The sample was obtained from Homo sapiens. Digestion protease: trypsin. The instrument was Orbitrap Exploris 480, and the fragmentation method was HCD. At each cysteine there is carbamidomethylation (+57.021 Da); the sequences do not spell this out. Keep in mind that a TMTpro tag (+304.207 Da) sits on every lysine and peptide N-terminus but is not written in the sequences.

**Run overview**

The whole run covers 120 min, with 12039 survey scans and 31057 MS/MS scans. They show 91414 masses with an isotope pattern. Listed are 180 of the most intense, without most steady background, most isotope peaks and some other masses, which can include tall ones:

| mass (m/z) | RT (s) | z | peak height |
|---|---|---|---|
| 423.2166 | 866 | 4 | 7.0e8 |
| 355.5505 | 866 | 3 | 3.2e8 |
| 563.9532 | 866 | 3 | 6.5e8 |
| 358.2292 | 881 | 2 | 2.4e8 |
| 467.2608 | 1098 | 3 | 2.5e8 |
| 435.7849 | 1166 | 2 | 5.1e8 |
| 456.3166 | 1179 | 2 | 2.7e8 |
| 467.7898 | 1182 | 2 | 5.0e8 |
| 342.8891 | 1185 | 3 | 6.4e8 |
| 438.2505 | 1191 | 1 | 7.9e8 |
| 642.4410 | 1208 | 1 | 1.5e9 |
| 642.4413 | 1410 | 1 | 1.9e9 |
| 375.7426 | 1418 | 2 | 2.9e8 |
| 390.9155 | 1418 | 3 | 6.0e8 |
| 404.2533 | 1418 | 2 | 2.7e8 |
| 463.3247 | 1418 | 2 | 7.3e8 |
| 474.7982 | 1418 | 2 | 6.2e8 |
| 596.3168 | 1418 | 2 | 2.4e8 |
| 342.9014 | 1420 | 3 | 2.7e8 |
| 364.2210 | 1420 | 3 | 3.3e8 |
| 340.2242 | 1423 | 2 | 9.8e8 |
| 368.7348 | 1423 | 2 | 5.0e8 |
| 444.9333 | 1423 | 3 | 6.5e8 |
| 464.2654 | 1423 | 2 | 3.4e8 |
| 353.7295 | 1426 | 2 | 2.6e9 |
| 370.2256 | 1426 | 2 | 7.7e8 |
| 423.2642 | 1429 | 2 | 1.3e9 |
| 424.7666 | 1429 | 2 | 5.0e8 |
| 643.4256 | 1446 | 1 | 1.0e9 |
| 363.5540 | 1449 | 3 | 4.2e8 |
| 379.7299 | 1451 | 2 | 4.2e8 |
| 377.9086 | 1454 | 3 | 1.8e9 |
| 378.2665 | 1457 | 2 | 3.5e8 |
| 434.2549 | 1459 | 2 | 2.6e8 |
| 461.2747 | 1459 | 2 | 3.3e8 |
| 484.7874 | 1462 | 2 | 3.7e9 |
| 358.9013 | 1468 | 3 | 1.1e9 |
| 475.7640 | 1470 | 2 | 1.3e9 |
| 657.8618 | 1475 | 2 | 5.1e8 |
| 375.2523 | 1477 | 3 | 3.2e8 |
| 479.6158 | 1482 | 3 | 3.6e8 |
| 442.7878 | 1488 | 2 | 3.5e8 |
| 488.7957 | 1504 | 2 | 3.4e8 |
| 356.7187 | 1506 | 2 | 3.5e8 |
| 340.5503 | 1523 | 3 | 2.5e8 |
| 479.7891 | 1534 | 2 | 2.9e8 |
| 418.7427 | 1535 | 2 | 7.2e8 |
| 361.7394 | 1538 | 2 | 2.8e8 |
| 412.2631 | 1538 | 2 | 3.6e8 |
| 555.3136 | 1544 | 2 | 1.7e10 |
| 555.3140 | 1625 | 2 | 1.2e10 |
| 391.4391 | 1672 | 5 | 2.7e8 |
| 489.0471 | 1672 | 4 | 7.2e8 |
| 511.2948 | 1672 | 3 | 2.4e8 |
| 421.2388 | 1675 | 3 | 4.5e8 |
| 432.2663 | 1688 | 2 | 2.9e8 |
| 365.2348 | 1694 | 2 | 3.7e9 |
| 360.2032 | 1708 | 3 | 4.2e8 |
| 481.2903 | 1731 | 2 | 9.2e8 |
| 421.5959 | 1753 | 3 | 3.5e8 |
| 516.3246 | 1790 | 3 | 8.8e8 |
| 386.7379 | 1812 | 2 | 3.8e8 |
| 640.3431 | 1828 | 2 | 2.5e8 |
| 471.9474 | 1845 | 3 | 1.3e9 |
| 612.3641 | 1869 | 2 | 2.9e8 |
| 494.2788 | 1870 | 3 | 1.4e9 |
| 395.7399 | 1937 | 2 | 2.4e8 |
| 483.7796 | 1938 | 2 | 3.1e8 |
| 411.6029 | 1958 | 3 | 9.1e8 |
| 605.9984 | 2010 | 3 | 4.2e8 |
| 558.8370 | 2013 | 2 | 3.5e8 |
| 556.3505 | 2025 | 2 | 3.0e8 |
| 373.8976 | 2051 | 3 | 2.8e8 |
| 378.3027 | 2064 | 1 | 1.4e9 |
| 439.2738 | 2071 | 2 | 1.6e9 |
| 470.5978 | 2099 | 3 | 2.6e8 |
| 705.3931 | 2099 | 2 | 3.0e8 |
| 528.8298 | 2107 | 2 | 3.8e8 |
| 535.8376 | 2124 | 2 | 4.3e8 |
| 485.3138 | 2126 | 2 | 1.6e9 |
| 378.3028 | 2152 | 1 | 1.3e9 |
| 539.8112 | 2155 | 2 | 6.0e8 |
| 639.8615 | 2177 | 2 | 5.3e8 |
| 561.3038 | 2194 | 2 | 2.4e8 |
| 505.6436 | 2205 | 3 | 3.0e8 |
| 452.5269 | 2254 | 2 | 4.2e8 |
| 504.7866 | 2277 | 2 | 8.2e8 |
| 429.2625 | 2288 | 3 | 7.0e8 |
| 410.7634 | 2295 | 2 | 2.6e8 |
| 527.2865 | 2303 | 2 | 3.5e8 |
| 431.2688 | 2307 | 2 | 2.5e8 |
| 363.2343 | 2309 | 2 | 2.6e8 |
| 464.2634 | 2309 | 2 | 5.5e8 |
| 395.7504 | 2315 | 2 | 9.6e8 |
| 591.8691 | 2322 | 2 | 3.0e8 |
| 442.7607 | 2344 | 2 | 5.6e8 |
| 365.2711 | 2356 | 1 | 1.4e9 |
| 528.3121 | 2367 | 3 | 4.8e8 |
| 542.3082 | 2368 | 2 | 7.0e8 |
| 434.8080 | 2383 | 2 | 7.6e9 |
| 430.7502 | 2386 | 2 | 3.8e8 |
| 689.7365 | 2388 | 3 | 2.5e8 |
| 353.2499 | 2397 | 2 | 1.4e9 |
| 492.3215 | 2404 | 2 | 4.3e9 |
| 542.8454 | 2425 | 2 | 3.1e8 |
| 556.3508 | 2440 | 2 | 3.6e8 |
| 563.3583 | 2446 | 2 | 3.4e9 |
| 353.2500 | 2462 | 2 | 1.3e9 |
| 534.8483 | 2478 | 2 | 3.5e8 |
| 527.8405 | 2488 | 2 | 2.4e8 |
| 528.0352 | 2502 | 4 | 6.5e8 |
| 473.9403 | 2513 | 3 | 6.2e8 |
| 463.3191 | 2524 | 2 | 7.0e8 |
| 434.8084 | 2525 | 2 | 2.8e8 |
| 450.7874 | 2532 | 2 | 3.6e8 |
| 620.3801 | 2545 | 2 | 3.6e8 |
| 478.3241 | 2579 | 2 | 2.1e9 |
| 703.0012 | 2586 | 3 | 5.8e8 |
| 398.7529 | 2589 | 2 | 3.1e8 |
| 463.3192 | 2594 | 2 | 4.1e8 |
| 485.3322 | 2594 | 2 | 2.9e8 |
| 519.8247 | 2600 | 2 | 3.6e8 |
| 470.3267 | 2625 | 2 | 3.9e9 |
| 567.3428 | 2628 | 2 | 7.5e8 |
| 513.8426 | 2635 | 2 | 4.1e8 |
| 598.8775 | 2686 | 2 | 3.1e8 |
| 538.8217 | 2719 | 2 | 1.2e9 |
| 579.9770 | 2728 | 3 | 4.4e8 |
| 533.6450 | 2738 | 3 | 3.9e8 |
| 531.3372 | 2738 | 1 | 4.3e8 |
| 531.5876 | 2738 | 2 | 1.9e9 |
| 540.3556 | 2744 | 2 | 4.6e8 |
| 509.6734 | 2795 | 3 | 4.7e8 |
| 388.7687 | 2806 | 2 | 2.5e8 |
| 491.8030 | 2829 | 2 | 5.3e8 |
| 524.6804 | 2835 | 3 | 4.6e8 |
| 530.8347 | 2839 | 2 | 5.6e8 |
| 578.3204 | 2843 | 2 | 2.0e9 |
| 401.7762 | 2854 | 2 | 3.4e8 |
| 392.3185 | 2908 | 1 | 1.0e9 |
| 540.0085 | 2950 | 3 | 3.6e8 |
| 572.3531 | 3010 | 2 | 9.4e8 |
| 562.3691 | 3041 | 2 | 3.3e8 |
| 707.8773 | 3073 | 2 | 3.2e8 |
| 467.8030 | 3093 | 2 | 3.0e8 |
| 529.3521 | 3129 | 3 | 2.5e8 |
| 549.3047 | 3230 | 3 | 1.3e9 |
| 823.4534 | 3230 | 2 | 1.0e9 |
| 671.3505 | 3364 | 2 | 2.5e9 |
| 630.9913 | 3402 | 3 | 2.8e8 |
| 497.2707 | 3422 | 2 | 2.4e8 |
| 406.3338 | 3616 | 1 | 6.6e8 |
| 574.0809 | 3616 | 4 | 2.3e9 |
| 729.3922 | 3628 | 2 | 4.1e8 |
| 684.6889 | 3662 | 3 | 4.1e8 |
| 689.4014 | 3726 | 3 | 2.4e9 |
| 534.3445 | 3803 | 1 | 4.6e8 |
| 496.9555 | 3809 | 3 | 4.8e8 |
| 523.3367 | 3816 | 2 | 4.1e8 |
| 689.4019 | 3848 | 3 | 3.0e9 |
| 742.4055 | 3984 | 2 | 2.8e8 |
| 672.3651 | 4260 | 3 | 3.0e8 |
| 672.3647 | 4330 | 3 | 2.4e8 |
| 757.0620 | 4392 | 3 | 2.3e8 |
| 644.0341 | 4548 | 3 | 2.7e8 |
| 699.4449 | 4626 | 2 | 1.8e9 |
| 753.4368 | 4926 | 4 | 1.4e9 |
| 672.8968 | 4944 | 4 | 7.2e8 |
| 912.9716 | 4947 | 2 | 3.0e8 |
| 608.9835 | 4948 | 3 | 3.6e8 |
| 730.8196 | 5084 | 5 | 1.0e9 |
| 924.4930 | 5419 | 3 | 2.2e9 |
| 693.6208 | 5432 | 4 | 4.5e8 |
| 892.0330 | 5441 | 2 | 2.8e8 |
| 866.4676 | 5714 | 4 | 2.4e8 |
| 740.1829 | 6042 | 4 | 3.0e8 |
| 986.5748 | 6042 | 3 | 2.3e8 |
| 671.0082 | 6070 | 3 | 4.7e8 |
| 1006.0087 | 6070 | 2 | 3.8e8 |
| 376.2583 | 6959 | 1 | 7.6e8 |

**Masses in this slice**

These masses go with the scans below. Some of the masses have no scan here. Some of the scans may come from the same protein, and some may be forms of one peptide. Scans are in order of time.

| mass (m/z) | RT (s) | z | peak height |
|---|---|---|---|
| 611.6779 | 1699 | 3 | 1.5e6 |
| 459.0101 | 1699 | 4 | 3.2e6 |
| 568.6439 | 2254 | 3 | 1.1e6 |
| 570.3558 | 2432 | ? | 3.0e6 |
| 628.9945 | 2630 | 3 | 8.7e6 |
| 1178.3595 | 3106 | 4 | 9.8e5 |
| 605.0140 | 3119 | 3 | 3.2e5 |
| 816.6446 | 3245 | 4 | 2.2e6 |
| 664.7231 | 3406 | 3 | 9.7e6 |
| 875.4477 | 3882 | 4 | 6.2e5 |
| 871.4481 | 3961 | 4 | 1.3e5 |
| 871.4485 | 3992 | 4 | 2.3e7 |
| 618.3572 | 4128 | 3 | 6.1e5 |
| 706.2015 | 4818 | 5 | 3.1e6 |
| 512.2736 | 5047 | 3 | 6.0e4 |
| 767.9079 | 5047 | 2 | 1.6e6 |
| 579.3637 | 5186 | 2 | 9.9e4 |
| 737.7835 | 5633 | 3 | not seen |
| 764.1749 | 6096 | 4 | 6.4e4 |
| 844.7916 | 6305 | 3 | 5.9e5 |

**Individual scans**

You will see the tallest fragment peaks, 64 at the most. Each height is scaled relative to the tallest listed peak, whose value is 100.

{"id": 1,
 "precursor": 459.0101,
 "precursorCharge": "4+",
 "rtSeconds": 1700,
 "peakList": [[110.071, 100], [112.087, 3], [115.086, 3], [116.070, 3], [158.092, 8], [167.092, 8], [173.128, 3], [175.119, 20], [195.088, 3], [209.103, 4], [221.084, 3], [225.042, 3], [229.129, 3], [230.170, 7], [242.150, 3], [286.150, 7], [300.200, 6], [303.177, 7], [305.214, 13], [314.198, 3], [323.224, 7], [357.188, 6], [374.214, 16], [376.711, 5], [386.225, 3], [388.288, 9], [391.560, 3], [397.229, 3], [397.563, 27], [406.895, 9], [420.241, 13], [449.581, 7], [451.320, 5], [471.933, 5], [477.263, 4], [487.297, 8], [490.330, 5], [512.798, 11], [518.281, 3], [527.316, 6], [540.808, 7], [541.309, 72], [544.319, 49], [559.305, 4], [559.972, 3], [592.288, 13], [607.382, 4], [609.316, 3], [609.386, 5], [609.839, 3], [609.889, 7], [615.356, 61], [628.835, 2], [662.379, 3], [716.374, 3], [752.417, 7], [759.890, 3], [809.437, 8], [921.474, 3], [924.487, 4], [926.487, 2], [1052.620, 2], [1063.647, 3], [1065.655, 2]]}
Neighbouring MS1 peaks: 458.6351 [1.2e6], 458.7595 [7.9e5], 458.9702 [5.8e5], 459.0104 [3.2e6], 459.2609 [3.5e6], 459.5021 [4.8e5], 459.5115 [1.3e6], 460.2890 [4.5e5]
Peptide: N[+0.9840]GDKGHAGLAGAR, probability 0.99
Source protein: Collagen alpha-2(I) chain (COL1A2, P08123)
Fragment annotation: 110.071 = imm H, 541.309 = b(5)++, 615.356 = y(7), 544.319 = y(6), 175.119 = y(1), 374.214 = y(4), 420.241 = b(1), 305.214 = whole tag, 592.288 = b(3), 512.798 = b(4)++, 406.895 = b(6)+++, 158.092 = y(1)-NH3, 487.297 = y(5), 809.437 = y(9), 167.092 = internal GH-CO, 449.581 = b(8)+++, 286.150 = y(3)-NH3, 752.417 = y(8), 303.177 = y(3), 357.188 = y(4)-NH3, 376.711 = y(8)++, 490.330 = internal KG, 471.933 = y(12)+++, 477.263 = b(2), 209.103 = internal HA, 242.150 = internal AGL, 112.087 = imm R-NH3, 662.379 = internal GDKG, 229.129 = y(2)-NH3, 609.839 = b(6)++, 195.088 = internal GH

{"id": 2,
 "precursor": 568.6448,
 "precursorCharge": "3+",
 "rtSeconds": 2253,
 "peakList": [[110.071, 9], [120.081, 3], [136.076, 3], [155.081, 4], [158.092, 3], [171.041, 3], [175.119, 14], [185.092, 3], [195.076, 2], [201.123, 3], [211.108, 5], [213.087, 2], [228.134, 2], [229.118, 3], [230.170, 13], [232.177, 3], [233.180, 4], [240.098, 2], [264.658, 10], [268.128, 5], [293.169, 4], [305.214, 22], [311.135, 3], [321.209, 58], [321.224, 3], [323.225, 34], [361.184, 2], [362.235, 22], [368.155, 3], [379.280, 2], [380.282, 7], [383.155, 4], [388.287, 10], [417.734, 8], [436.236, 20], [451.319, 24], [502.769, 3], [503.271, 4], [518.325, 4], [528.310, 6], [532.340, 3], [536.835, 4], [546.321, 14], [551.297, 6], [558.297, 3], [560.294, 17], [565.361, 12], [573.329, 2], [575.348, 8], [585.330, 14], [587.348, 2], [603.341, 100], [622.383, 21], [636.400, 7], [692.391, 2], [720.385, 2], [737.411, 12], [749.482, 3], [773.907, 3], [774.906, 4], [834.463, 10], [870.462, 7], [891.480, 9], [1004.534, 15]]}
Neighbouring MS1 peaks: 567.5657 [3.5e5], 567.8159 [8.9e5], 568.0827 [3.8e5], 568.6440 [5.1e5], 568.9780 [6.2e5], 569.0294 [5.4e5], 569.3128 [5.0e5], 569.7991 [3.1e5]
Peptide: GPSGPP[+15.9949]GPDGNK, probability 0.90
Source protein: Collagen alpha-2(I) chain (COL1A2, P08123)
Fragment annotation: 603.341 = b(4), 451.319 = y(1), 362.235 = b(1), 305.214 = whole tag, 622.383 = y(3), 1004.534 = y(7), 585.330 = b(4)-H2O, 546.321 = b(3), 565.361 = y(2), 737.411 = y(4), 834.463 = y(5), 891.480 = y(6), 575.348 = a(4), 417.734 = y(5)++, 870.462 = b(7), 528.310 = b(3)-H2O, 551.297 = y(8)++, 211.108 = internal PP[+15.9949], 268.128 = internal GPP[+15.9949], 518.325 = a(3), 155.081 = internal GP, 383.155 = internal P[+15.9949]GPD, 503.271 = y(7)++ 13C, 185.092 = internal PS, 502.769 = y(7)++, 213.087 = internal PD, 720.385 = y(4)-NH3

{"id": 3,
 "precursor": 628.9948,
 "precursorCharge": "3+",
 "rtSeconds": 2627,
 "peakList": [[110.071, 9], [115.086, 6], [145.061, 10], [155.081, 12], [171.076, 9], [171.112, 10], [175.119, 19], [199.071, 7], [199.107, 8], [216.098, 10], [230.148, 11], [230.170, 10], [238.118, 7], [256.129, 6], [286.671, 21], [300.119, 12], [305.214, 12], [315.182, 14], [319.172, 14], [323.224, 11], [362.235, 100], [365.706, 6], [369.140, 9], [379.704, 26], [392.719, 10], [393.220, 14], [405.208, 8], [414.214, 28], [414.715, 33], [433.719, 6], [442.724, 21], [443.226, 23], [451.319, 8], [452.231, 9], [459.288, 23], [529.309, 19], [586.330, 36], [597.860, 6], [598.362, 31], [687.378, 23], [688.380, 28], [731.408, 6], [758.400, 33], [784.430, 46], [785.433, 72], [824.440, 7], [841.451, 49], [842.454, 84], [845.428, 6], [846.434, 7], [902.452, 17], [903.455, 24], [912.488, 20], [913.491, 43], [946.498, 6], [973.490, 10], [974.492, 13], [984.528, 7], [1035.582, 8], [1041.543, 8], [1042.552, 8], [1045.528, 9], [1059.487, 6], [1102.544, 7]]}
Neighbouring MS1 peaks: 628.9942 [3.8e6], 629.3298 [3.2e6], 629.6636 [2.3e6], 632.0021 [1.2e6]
Peptide: GPP[+15.9949]GESGAAGPTGPIGSR, probability 0.75
Source protein: Collagen alpha-2(I) chain (COL1A2, P08123), if the peptide is right
Fragment annotation: 362.235 = b(1), 841.451 = y(9), 784.430 = y(8), 586.330 = y(6), 758.400 = b(5), 459.288 = b(2), 687.378 = y(7), 912.488 = y(10), 175.119 = y(1), 529.309 = y(5), 902.452 = b(7), 319.172 = y(3), 300.119 = internal P[+15.9949]GE, 305.214 = whole tag, 392.719 = y(8)++, 973.490 = b(8), 216.098 = internal SGA, 238.118 = internal GPT-H2O, 256.129 = internal GPT, 845.428 = b(6)

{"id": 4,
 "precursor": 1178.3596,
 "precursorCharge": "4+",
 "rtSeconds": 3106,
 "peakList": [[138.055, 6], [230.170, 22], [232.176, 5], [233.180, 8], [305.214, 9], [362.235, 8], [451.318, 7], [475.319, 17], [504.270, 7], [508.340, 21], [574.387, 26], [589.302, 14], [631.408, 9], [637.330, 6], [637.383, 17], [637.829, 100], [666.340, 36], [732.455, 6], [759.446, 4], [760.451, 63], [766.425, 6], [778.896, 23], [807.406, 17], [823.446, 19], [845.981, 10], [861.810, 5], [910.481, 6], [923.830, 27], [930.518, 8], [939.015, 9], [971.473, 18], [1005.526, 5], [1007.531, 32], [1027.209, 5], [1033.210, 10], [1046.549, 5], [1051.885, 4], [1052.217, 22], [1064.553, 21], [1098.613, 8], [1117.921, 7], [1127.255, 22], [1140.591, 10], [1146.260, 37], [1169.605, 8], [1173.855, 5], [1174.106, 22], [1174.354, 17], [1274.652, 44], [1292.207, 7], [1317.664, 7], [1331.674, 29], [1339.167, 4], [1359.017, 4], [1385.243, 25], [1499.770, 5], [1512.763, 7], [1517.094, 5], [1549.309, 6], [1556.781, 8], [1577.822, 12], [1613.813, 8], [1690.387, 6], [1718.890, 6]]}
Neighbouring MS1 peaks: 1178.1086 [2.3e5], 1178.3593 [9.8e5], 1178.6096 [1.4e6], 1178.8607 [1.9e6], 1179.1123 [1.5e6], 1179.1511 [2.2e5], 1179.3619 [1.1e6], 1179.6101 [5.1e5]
Peptide: none found

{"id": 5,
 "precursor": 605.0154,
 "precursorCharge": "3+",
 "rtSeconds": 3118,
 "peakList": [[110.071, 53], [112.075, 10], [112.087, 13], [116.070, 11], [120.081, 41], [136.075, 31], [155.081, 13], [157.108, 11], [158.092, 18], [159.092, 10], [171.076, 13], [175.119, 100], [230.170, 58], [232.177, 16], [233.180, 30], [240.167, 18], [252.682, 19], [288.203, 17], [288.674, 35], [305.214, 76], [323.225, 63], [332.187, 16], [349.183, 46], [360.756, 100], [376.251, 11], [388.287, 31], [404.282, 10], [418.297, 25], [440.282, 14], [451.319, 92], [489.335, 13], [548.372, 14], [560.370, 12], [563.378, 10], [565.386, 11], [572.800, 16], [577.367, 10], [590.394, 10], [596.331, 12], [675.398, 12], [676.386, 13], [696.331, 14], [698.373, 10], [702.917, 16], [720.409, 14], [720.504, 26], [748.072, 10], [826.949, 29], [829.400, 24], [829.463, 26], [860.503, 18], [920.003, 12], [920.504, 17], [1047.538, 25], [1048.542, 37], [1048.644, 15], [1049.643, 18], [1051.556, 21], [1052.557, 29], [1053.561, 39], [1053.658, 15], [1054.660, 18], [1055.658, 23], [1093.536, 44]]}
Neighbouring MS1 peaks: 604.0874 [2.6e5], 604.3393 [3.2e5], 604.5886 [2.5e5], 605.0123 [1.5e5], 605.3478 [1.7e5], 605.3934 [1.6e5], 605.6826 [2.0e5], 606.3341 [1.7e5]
Peptide: LAGESESN[+0.9840]LRK, probability 0.95
Source protein: Transitional endoplasmic reticulum ATPase (VCP, P55072)
Fragment annotation: 360.756 = y(3)++, 451.319 = y(1), 305.214 = whole tag, 1093.536 = b(8), 720.504 = y(3), 418.297 = b(1), 489.335 = b(2), 112.087 = imm R-NH3, 675.398 = b(4), 698.373 = y(10)++, 590.394 = y(2)-NH3

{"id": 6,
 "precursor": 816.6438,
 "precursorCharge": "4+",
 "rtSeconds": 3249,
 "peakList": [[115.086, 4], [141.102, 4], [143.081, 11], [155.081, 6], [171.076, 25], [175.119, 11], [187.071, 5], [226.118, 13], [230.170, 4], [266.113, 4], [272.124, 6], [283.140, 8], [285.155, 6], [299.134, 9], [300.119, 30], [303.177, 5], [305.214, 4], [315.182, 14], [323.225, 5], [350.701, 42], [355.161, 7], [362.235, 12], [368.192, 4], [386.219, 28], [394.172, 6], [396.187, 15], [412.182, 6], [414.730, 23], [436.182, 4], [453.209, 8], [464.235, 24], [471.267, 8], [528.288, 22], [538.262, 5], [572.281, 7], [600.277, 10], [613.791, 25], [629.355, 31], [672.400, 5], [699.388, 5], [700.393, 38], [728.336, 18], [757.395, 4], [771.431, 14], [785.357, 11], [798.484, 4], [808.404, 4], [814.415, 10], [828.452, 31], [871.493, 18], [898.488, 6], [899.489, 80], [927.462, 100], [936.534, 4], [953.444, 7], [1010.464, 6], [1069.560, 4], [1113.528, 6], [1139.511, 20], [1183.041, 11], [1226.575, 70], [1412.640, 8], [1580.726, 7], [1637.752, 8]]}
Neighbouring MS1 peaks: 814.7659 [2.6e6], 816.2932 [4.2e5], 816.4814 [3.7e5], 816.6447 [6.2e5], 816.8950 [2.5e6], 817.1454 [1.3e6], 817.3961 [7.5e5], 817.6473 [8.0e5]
Peptide: GPP[+15.9949]GAAGAP[+15.9949]GPQGFQGPAGEP[+15.9949]GEP[+15.9949]GQTGPAGAR, probability 0.70
Source protein: Collagen alpha-2(I) chain (COL1A2, P08123), if the peptide is right
Fragment annotation: 927.462 = y(10), 899.489 = b(8), 1226.575 = y(13), 700.393 = b(5), 629.355 = b(4), 828.452 = b(7), 300.119 = internal GEP[+15.9949], 171.076 = internal P[+15.9949]G, 613.791 = y(13)++, 464.235 = y(10)++, 528.288 = y(6), 871.493 = a(8), 396.187 = internal P[+15.9949]GPQ, 771.431 = b(6), 226.118 = internal PQ, 362.235 = b(1), 1183.041 = y(25)++, 175.119 = y(1), 143.081 = internal AA, 814.415 = y(9), 600.277 = internal P[+15.9949]GPQGF, 299.134 = internal P[+15.9949]GQ, 471.267 = y(5), 283.140 = internal GPQ, 1412.640 = y(15), 1637.752 = y(18), 453.209 = internal P[+15.9949]GPQG, 355.161 = internal PAGE, 1580.726 = y(17), 1113.528 = y(12), 155.081 = internal GP, 187.071 = internal GE, 672.400 = a(5), 303.177 = y(3), 757.395 = y(8), 1069.560 = b(10), 305.214 = whole tag, 115.086 = internal AA-CO

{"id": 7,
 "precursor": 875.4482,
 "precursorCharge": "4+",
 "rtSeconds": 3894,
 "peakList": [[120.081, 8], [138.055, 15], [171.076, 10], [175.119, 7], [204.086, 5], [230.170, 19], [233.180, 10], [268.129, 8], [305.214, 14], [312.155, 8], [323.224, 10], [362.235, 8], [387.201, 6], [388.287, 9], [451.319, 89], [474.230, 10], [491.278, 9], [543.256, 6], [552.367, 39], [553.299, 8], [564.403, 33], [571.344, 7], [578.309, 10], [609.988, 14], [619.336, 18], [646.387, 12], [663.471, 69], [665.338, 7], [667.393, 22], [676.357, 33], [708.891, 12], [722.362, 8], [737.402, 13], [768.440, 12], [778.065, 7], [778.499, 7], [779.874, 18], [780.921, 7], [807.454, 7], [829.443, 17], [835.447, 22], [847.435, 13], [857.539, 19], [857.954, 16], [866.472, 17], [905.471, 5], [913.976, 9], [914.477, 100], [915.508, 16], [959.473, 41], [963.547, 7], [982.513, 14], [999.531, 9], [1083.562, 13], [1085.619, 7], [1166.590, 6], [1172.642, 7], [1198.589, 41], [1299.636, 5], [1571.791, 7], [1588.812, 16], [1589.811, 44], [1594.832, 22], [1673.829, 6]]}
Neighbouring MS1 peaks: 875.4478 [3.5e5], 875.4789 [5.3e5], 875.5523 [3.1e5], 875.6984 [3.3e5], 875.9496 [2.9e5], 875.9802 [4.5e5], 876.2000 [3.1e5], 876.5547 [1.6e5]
Peptide: GEQGP[+15.9949]P[+15.9949]GPP[+15.9949]GFQGLP[+15.9949]GPSGPAGEVGKP[+15.9949]GER, probability 0.65
Source protein: Collagen alpha-2(I) chain (COL1A2, P08123), if the peptide is right
Fragment annotation: 914.477 = y(16)++, 1589.811 = b(28)-NH3++, 959.473 = b(7), 676.357 = b(4), 619.336 = b(3), 829.443 = y(14)++, 857.954 = y(15)++, 609.988 = y(16)+++, 305.214 = whole tag, 847.435 = y(23)+++, 737.402 = y(12)++, 708.891 = y(11)++, 474.230 = y(4), 999.531 = y(18)++, 491.278 = b(2), 120.081 = imm F, 268.129 = internal P[+15.9949]GP, 553.299 = y(14)+++, 362.235 = b(1), 963.547 = y(6), 780.921 = y(13)++, 175.119 = y(1), 543.256 = internal PP[+15.9949]GFQ, 905.471 = y(16)-H2O++

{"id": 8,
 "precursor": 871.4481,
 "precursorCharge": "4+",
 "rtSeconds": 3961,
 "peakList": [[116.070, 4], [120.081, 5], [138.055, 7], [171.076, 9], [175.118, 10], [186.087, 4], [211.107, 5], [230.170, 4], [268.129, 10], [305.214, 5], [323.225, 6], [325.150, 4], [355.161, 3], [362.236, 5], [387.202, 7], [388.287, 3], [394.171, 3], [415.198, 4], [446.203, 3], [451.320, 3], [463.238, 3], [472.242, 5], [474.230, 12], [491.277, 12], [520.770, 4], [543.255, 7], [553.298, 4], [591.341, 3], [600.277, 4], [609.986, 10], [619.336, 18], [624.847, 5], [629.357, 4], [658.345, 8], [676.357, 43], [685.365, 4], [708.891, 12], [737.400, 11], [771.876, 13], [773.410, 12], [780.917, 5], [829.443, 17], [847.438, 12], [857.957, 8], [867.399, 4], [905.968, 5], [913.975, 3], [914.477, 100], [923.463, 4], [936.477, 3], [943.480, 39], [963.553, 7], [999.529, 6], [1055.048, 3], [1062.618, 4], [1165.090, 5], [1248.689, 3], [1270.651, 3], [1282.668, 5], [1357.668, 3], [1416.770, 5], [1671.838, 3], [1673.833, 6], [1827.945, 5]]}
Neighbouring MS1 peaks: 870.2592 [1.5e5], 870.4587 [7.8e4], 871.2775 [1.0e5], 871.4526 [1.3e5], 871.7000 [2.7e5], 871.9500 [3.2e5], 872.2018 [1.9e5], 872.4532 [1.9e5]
Peptide: GEQGPP[+15.9949]GPP[+15.9949]GFQGLP[+15.9949]GPSGPAGEVGKP[+15.9949]GER, probability 0.70
Source protein: Collagen alpha-2(I) chain (COL1A2, P08123), if the peptide is right
Fragment annotation: 914.477 = y(16)++, 676.357 = b(4), 943.480 = b(7), 619.336 = b(3), 829.443 = y(14)++, 474.230 = y(4), 773.410 = b(5), 708.891 = y(11)++, 847.438 = y(23)+++, 491.277 = b(2), 737.400 = y(12)++, 175.118 = y(1), 268.129 = internal GPP[+15.9949], 609.986 = y(16)+++, 171.076 = internal P[+15.9949]G, 658.345 = b(4)-H2O, 857.957 = y(15)++, 543.255 = internal PP[+15.9949]GFQ, 963.553 = y(6), 999.529 = y(18)++, 120.081 = imm F, 362.236 = b(1), 780.917 = y(13)++, 1416.770 = y(11), 624.847 = y(9)++, 305.214 = whole tag, 905.968 = y(16)-NH3++, 1827.945 = y(16), 211.107 = internal PP[+15.9949], 553.298 = y(14)+++, 186.087 = internal QG, 600.277 = internal PP[+15.9949]GFQG, 415.198 = internal PP[+15.9949]GF, 1062.618 = y(7), 325.150 = internal GPP[+15.9949]G, 1357.668 = b(11), 1055.048 = y(19)-NH3++, 355.161 = internal P[+15.9949]GPS, 446.203 = internal P[+15.9949]GFQ, 1248.689 = y(9), 591.341 = a(3), 1270.651 = y(23)++, 936.477 = y(26)+++

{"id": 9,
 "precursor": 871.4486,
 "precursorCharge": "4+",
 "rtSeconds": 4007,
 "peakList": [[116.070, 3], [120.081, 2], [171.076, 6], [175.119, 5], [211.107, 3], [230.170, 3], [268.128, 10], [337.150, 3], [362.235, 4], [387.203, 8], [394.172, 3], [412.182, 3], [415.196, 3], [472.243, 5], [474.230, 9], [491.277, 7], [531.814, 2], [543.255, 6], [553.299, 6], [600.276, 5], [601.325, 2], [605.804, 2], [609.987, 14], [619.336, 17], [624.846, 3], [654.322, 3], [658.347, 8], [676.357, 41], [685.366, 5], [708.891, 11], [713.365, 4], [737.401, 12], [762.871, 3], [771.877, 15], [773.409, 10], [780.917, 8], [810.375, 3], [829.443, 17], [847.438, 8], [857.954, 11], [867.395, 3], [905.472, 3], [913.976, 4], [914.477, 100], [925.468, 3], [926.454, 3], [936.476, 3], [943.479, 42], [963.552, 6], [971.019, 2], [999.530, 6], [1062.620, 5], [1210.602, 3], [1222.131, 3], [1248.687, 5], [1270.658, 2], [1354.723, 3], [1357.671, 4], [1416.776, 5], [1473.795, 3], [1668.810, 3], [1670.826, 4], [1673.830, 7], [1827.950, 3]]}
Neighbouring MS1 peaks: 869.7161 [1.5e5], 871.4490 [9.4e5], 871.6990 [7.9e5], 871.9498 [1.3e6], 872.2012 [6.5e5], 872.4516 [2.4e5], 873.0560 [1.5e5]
Peptide: GEQGPP[+15.9949]GPP[+15.9949]GFQGLP[+15.9949]GPSGPAGEVGKP[+15.9949]GER, probability 0.70
Source protein: Collagen alpha-2(I) chain (COL1A2, P08123), if the peptide is right
Fragment annotation: 914.477 = y(16)++, 943.479 = b(7), 676.357 = b(4), 829.443 = y(14)++, 619.336 = b(3), 609.987 = y(16)+++, 737.401 = y(12)++, 857.954 = y(15)++, 708.891 = y(11)++, 773.409 = b(5), 268.128 = internal GPP[+15.9949], 474.230 = y(4), 780.917 = y(13)++, 847.438 = y(23)+++, 658.347 = b(4)-H2O, 491.277 = b(2), 171.076 = internal P[+15.9949]G, 543.255 = internal PP[+15.9949]GFQ, 553.299 = y(14)+++, 963.552 = y(6), 999.530 = y(18)++, 175.119 = y(1), 1416.776 = y(11), 600.276 = internal PP[+15.9949]GFQG, 1062.620 = y(7), 1248.687 = y(9), 362.235 = b(1), 1357.671 = b(11), 905.472 = y(16)-H2O++, 1473.795 = y(12), 211.107 = internal PP[+15.9949], 926.454 = b(7)-NH3, 624.846 = y(9)++, 1222.131 = y(22)++, 415.196 = internal PP[+15.9949]GF, 925.468 = b(7)-H2O, 1210.602 = b(10), 412.182 = internal EQGP, 1827.950 = y(16), 936.476 = y(26)+++, 971.019 = y(17)++, 1270.658 = y(23)++, 120.081 = imm F, 601.325 = b(3)-H2O, 531.814 = y(7)++

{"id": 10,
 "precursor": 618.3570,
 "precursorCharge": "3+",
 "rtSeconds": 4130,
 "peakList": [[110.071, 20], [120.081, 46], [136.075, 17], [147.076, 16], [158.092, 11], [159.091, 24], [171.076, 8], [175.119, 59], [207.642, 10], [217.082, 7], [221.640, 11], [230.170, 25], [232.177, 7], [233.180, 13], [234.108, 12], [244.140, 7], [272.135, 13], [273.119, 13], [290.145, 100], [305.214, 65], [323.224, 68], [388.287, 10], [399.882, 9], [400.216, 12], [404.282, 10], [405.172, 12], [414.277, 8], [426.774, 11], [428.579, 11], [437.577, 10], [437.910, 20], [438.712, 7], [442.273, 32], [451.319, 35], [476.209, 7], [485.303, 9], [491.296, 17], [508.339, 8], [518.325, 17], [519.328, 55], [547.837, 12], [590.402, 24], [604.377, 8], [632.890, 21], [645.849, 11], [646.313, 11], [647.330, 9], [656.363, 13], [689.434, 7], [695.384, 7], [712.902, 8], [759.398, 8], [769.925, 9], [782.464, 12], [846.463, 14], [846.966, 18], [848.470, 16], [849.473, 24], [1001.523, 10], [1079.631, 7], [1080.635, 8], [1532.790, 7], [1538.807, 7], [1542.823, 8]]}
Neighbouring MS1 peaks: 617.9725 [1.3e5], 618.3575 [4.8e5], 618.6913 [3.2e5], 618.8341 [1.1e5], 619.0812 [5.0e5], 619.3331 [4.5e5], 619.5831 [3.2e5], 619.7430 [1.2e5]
Peptide: KDEILGIAN[+0.9840]N[+0.9840]R, probability 0.99
Source protein: Fermitin family homolog 3 (FERMT3, Q86UX7)
Fragment annotation: 290.145 = y(2), 305.214 = whole tag, 175.119 = y(1), 632.890 = b(6)++, 491.296 = b(3)++, 273.119 = y(2)-NH3, 272.135 = y(2)-H2O, 547.837 = b(4)++, 405.172 = y(3), 782.464 = b(9)++, 646.313 = y(6), 426.774 = b(2)++, 158.092 = y(1)-NH3, 1001.523 = y(9), 759.398 = y(7), 604.377 = b(5)++, 689.434 = b(7)++, 476.209 = y(4)

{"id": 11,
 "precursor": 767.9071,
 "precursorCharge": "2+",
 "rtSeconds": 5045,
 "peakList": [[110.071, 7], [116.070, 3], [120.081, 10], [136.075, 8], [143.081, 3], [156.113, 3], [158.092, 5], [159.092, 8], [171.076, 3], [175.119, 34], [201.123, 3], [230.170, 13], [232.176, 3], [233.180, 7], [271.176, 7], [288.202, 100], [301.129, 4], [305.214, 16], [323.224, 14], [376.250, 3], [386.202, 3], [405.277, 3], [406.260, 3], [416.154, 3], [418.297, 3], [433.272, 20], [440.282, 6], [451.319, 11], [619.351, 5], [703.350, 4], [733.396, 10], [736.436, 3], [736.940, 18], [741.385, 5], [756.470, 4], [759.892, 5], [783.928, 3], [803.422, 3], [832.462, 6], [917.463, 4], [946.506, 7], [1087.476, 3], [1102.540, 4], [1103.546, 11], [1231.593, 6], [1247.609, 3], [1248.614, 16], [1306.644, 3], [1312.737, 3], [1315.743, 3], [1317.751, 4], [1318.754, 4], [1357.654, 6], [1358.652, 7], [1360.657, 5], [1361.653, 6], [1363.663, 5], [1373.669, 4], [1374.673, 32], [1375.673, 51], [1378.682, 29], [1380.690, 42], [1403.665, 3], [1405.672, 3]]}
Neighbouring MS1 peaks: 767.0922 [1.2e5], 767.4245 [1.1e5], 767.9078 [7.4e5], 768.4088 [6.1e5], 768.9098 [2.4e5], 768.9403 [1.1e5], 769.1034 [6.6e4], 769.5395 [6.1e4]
Peptide: QWNVNWDIR, probability 0.99
Source protein: Fermitin family homolog 3 (FERMT3, Q86UX7)
Fragment annotation: 288.202 = y(2), 175.119 = y(1), 433.272 = b(1), 305.214 = whole tag, 733.396 = b(3), 159.092 = imm W, 946.506 = b(5), 271.176 = y(2)-NH3, 832.462 = b(4), 158.092 = y(1)-NH3, 619.351 = b(2), 1102.540 = y(8), 703.350 = y(5), 1247.609 = b(7), 416.154 = internal NWD, 405.277 = a(1), 386.202 = y(3)-NH3

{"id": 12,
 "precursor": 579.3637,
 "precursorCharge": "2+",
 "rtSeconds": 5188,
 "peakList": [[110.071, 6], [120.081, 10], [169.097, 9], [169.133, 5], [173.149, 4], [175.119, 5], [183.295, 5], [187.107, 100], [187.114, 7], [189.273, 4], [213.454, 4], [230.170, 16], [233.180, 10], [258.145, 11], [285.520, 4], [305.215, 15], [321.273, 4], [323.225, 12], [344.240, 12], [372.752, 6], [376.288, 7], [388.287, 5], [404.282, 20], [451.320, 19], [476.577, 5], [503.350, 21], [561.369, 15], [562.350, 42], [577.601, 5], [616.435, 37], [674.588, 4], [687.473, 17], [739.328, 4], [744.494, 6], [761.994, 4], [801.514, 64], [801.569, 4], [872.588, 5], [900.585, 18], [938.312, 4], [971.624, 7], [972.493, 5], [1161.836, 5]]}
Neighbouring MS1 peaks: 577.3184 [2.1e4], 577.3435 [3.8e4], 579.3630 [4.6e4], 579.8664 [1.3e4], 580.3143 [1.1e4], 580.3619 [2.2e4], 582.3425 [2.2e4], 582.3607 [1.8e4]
Peptide: VVLAGGVAPA, probability 0.99
Source protein: Fermitin family homolog 3 (FERMT3, Q86UX7)
Fragment annotation: 187.107 = y(2), 801.514 = b(6), 616.435 = b(3), 503.350 = b(2), 404.282 = b(1), 900.585 = b(7), 687.473 = b(4), 305.215 = whole tag, 258.145 = y(3), 169.097 = y(2)-H2O, 376.288 = a(1), 971.624 = b(8), 744.494 = b(5), 872.588 = a(7)

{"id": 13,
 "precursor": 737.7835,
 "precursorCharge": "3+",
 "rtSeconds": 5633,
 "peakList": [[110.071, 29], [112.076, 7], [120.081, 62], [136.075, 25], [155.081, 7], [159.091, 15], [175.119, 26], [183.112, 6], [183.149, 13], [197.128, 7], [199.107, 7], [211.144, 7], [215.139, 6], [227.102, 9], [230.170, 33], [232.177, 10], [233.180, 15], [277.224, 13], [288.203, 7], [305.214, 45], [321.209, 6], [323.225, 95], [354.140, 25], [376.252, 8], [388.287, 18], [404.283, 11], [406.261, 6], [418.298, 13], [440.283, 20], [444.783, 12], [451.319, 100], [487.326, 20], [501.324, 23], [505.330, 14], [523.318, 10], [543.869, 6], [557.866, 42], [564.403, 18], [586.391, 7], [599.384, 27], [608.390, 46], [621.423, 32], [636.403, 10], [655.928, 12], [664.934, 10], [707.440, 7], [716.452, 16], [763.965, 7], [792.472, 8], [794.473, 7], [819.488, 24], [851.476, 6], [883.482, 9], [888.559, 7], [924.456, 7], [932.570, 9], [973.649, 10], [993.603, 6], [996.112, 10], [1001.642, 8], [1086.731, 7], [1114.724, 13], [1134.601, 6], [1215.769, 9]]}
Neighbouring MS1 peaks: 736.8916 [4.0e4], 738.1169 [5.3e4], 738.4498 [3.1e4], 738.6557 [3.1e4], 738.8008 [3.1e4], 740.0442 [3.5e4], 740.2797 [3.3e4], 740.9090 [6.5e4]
Peptide: RIVSQLLTLM[+15.9949]DGLK, probability 0.99
Source protein: Transitional endoplasmic reticulum ATPase (VCP, P55072)
Fragment annotation: 451.319 = y(1), 608.390 = b(8)++, 305.214 = whole tag, 557.866 = b(7)++, 621.423 = y(3), 599.384 = b(8)-H2O++, 819.488 = y(5)-CH4SO, 501.324 = b(6)++, 564.403 = y(2), 716.452 = precursor-CH4SO+++, 1114.724 = b(7), 655.928 = b(9)-H2O++, 444.783 = b(5)++, 973.649 = a(6), 664.934 = b(9)++, 932.570 = y(6)-CH4SO, 1215.769 = b(8), 883.482 = y(5), 1001.642 = b(6), 1086.731 = a(7), 888.559 = b(5)

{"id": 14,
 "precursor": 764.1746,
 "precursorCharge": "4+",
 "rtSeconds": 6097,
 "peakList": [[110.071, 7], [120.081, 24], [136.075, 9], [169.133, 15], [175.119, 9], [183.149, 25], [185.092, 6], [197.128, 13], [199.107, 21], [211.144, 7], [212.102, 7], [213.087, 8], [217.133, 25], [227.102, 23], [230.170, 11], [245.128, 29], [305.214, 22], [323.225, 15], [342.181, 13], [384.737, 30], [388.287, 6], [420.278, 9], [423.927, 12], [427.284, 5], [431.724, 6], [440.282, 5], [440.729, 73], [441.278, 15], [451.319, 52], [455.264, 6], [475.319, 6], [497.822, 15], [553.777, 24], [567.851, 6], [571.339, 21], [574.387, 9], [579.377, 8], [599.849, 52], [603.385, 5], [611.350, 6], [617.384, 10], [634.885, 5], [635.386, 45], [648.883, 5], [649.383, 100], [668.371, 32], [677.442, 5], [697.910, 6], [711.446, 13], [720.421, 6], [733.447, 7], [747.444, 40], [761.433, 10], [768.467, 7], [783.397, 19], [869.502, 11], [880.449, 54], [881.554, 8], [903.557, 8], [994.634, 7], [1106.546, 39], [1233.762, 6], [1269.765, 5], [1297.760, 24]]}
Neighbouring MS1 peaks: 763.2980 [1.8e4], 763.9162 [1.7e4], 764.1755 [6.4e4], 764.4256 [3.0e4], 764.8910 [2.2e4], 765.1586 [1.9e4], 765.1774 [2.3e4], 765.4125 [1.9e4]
Peptide: AVVHGILM[+15.9949]GVPVPFPIPEPDGCK, probability 0.99
Source protein: NPC intracellular cholesterol transporter 2 (NPC2, P61916)
Fragment annotation: 649.383 = b(10)++, 440.729 = y(5)++, 880.449 = y(5), 599.849 = b(9)++, 451.319 = y(1), 747.444 = b(12)++, 1106.546 = y(7), 668.371 = y(3), 384.737 = b(5)++, 245.128 = internal PF, 217.133 = internal PF-CO, 183.149 = internal PI-CO, 553.777 = y(7)++, 120.081 = imm F, 1297.760 = b(10), 227.102 = internal PE, 305.214 = whole tag, 199.107 = internal PE-CO, 571.339 = b(8)++, 783.397 = y(4), 169.133 = internal VP-CO, 441.278 = b(6)++, 497.822 = b(7)++, 342.181 = internal PFP, 711.446 = b(4), 197.128 = internal VP, 869.502 = b(14)++, 574.387 = b(3), 213.087 = internal PD, 881.554 = b(6), 768.467 = b(5), 211.144 = internal PI, 994.634 = b(7), 110.071 = imm H, 455.264 = internal PFPI, 431.724 = y(5)-H2O++, 697.910 = b(11)++, 185.092 = internal PD-CO, 475.319 = b(2), 1233.762 = b(10)-CH4SO, 611.350 = y(2), 1269.765 = a(10)

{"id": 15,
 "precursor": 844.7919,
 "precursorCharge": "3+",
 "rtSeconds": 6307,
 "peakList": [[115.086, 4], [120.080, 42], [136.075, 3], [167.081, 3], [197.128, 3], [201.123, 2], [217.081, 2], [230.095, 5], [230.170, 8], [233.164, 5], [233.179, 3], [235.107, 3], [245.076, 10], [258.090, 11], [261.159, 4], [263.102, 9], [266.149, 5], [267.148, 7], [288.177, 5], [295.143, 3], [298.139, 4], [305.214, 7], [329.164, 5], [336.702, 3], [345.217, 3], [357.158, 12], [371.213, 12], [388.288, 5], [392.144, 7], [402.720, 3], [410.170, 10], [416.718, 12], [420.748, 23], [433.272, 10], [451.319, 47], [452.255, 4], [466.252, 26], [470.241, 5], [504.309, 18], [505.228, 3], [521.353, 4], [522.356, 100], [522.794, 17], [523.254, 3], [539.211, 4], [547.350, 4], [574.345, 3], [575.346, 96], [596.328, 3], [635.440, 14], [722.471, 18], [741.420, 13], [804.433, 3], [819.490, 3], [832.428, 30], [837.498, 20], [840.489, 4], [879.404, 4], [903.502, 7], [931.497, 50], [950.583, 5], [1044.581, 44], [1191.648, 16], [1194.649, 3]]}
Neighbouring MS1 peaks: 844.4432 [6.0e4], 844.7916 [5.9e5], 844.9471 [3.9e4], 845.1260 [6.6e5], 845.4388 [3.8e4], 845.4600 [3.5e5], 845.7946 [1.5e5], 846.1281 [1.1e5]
Peptide: QAAPCVLFFDELDSIAK, probability 0.99
Source protein: Transitional endoplasmic reticulum ATPase (VCP, P55072)
Fragment annotation: 522.356 = y(2), 575.346 = b(3), 931.497 = b(6), 451.319 = y(1), 1044.581 = b(7), 120.080 = imm F, 832.428 = b(5), 837.498 = y(5), 722.471 = y(4), 504.309 = b(2), 1191.648 = b(8), 635.440 = y(3), 357.158 = internal PCV, 258.090 = internal PC, 433.272 = b(1), 245.076 = internal DE, 410.170 = internal FFD, 263.102 = internal FD, 392.144 = internal FDE, 903.502 = a(6), 267.148 = internal FF-CO, 305.214 = whole tag, 230.095 = internal PC-CO, 950.583 = y(6), 470.241 = internal PCVL, 233.164 = internal LF-CO, 547.350 = a(3), 261.159 = internal LF, 539.211 = internal FFDE, 295.143 = internal FF, 804.433 = a(5), 819.490 = y(5)-H2O, 523.254 = internal LFFD, 235.107 = internal FD-CO, 505.228 = internal FDEL, 1194.649 = y(8), 201.123 = internal SI, 217.081 = internal DE-CO

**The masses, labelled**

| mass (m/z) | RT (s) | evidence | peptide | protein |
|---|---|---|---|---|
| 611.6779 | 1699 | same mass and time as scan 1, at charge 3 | N[+0.9840]GDKGHAGLAGAR | COL1A2 |
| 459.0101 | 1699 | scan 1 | N[+0.9840]GDKGHAGLAGAR | COL1A2 |
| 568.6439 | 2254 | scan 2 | GPSGPP[+15.9949]GPDGNK | COL1A2 |
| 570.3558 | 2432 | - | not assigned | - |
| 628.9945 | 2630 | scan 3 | GPP[+15.9949]GESGAAGPTGPIGSR (uncertain) | COL1A2, if the peptide is right |
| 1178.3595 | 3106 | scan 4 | not assigned | - |
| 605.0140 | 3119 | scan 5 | LAGESESN[+0.9840]LRK | VCP |
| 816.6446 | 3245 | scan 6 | GPP[+15.9949]GAAGAP[+15.9949]GPQGFQGPAGEP[+15.9949]GEP[+15.9949]GQTGPAGAR (uncertain) | COL1A2, if the peptide is right |
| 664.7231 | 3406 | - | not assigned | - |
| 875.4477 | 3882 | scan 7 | GEQGP[+15.9949]P[+15.9949]GPP[+15.9949]GFQGLP[+15.9949]GPSGPAGEVGKP[+15.9949]GER (uncertain) | COL1A2, if the peptide is right |
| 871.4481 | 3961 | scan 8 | GEQGPP[+15.9949]GPP[+15.9949]GFQGLP[+15.9949]GPSGPAGEVGKP[+15.9949]GER (uncertain) | COL1A2, if the peptide is right |
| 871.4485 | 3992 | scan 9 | GEQGPP[+15.9949]GPP[+15.9949]GFQGLP[+15.9949]GPSGPAGEVGKP[+15.9949]GER (uncertain) | COL1A2, if the peptide is right |
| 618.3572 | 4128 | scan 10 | KDEILGIAN[+0.9840]N[+0.9840]R | FERMT3 |
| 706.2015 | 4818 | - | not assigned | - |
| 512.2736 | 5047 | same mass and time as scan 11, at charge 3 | QWNVNWDIR | FERMT3 |
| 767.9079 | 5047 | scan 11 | QWNVNWDIR | FERMT3 |
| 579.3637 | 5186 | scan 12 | VVLAGGVAPA | FERMT3 |
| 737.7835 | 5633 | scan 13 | RIVSQLLTLM[+15.9949]DGLK | VCP |
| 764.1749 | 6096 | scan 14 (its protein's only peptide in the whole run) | AVVHGILM[+15.9949]GVPVPFPIPEPDGCK | NPC2 (rests on one peptide) |
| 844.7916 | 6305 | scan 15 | QAAPCVLFFDELDSIAK | VCP |

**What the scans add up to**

- Scans 1 and 2: 2 peptides of Collagen alpha-2(I) chain (COL1A2, P08123). These scans cover residues 507-519 and 610-621 of its 1366 residues. Scans 3, 6, 7, 8 and 9 may belong here too.
- Scans 5, 13 and 15: 3 peptides of Transitional endoplasmic reticulum ATPase (VCP, P55072). These scans cover residues 278-288, 323-336 and 568-584 of its 806 residues.
- Scans 10, 11 and 12: 3 peptides of Fermitin family homolog 3 (FERMT3, Q86UX7). These scans cover residues 167-176, 567-577 and 599-607 of its 667 residues.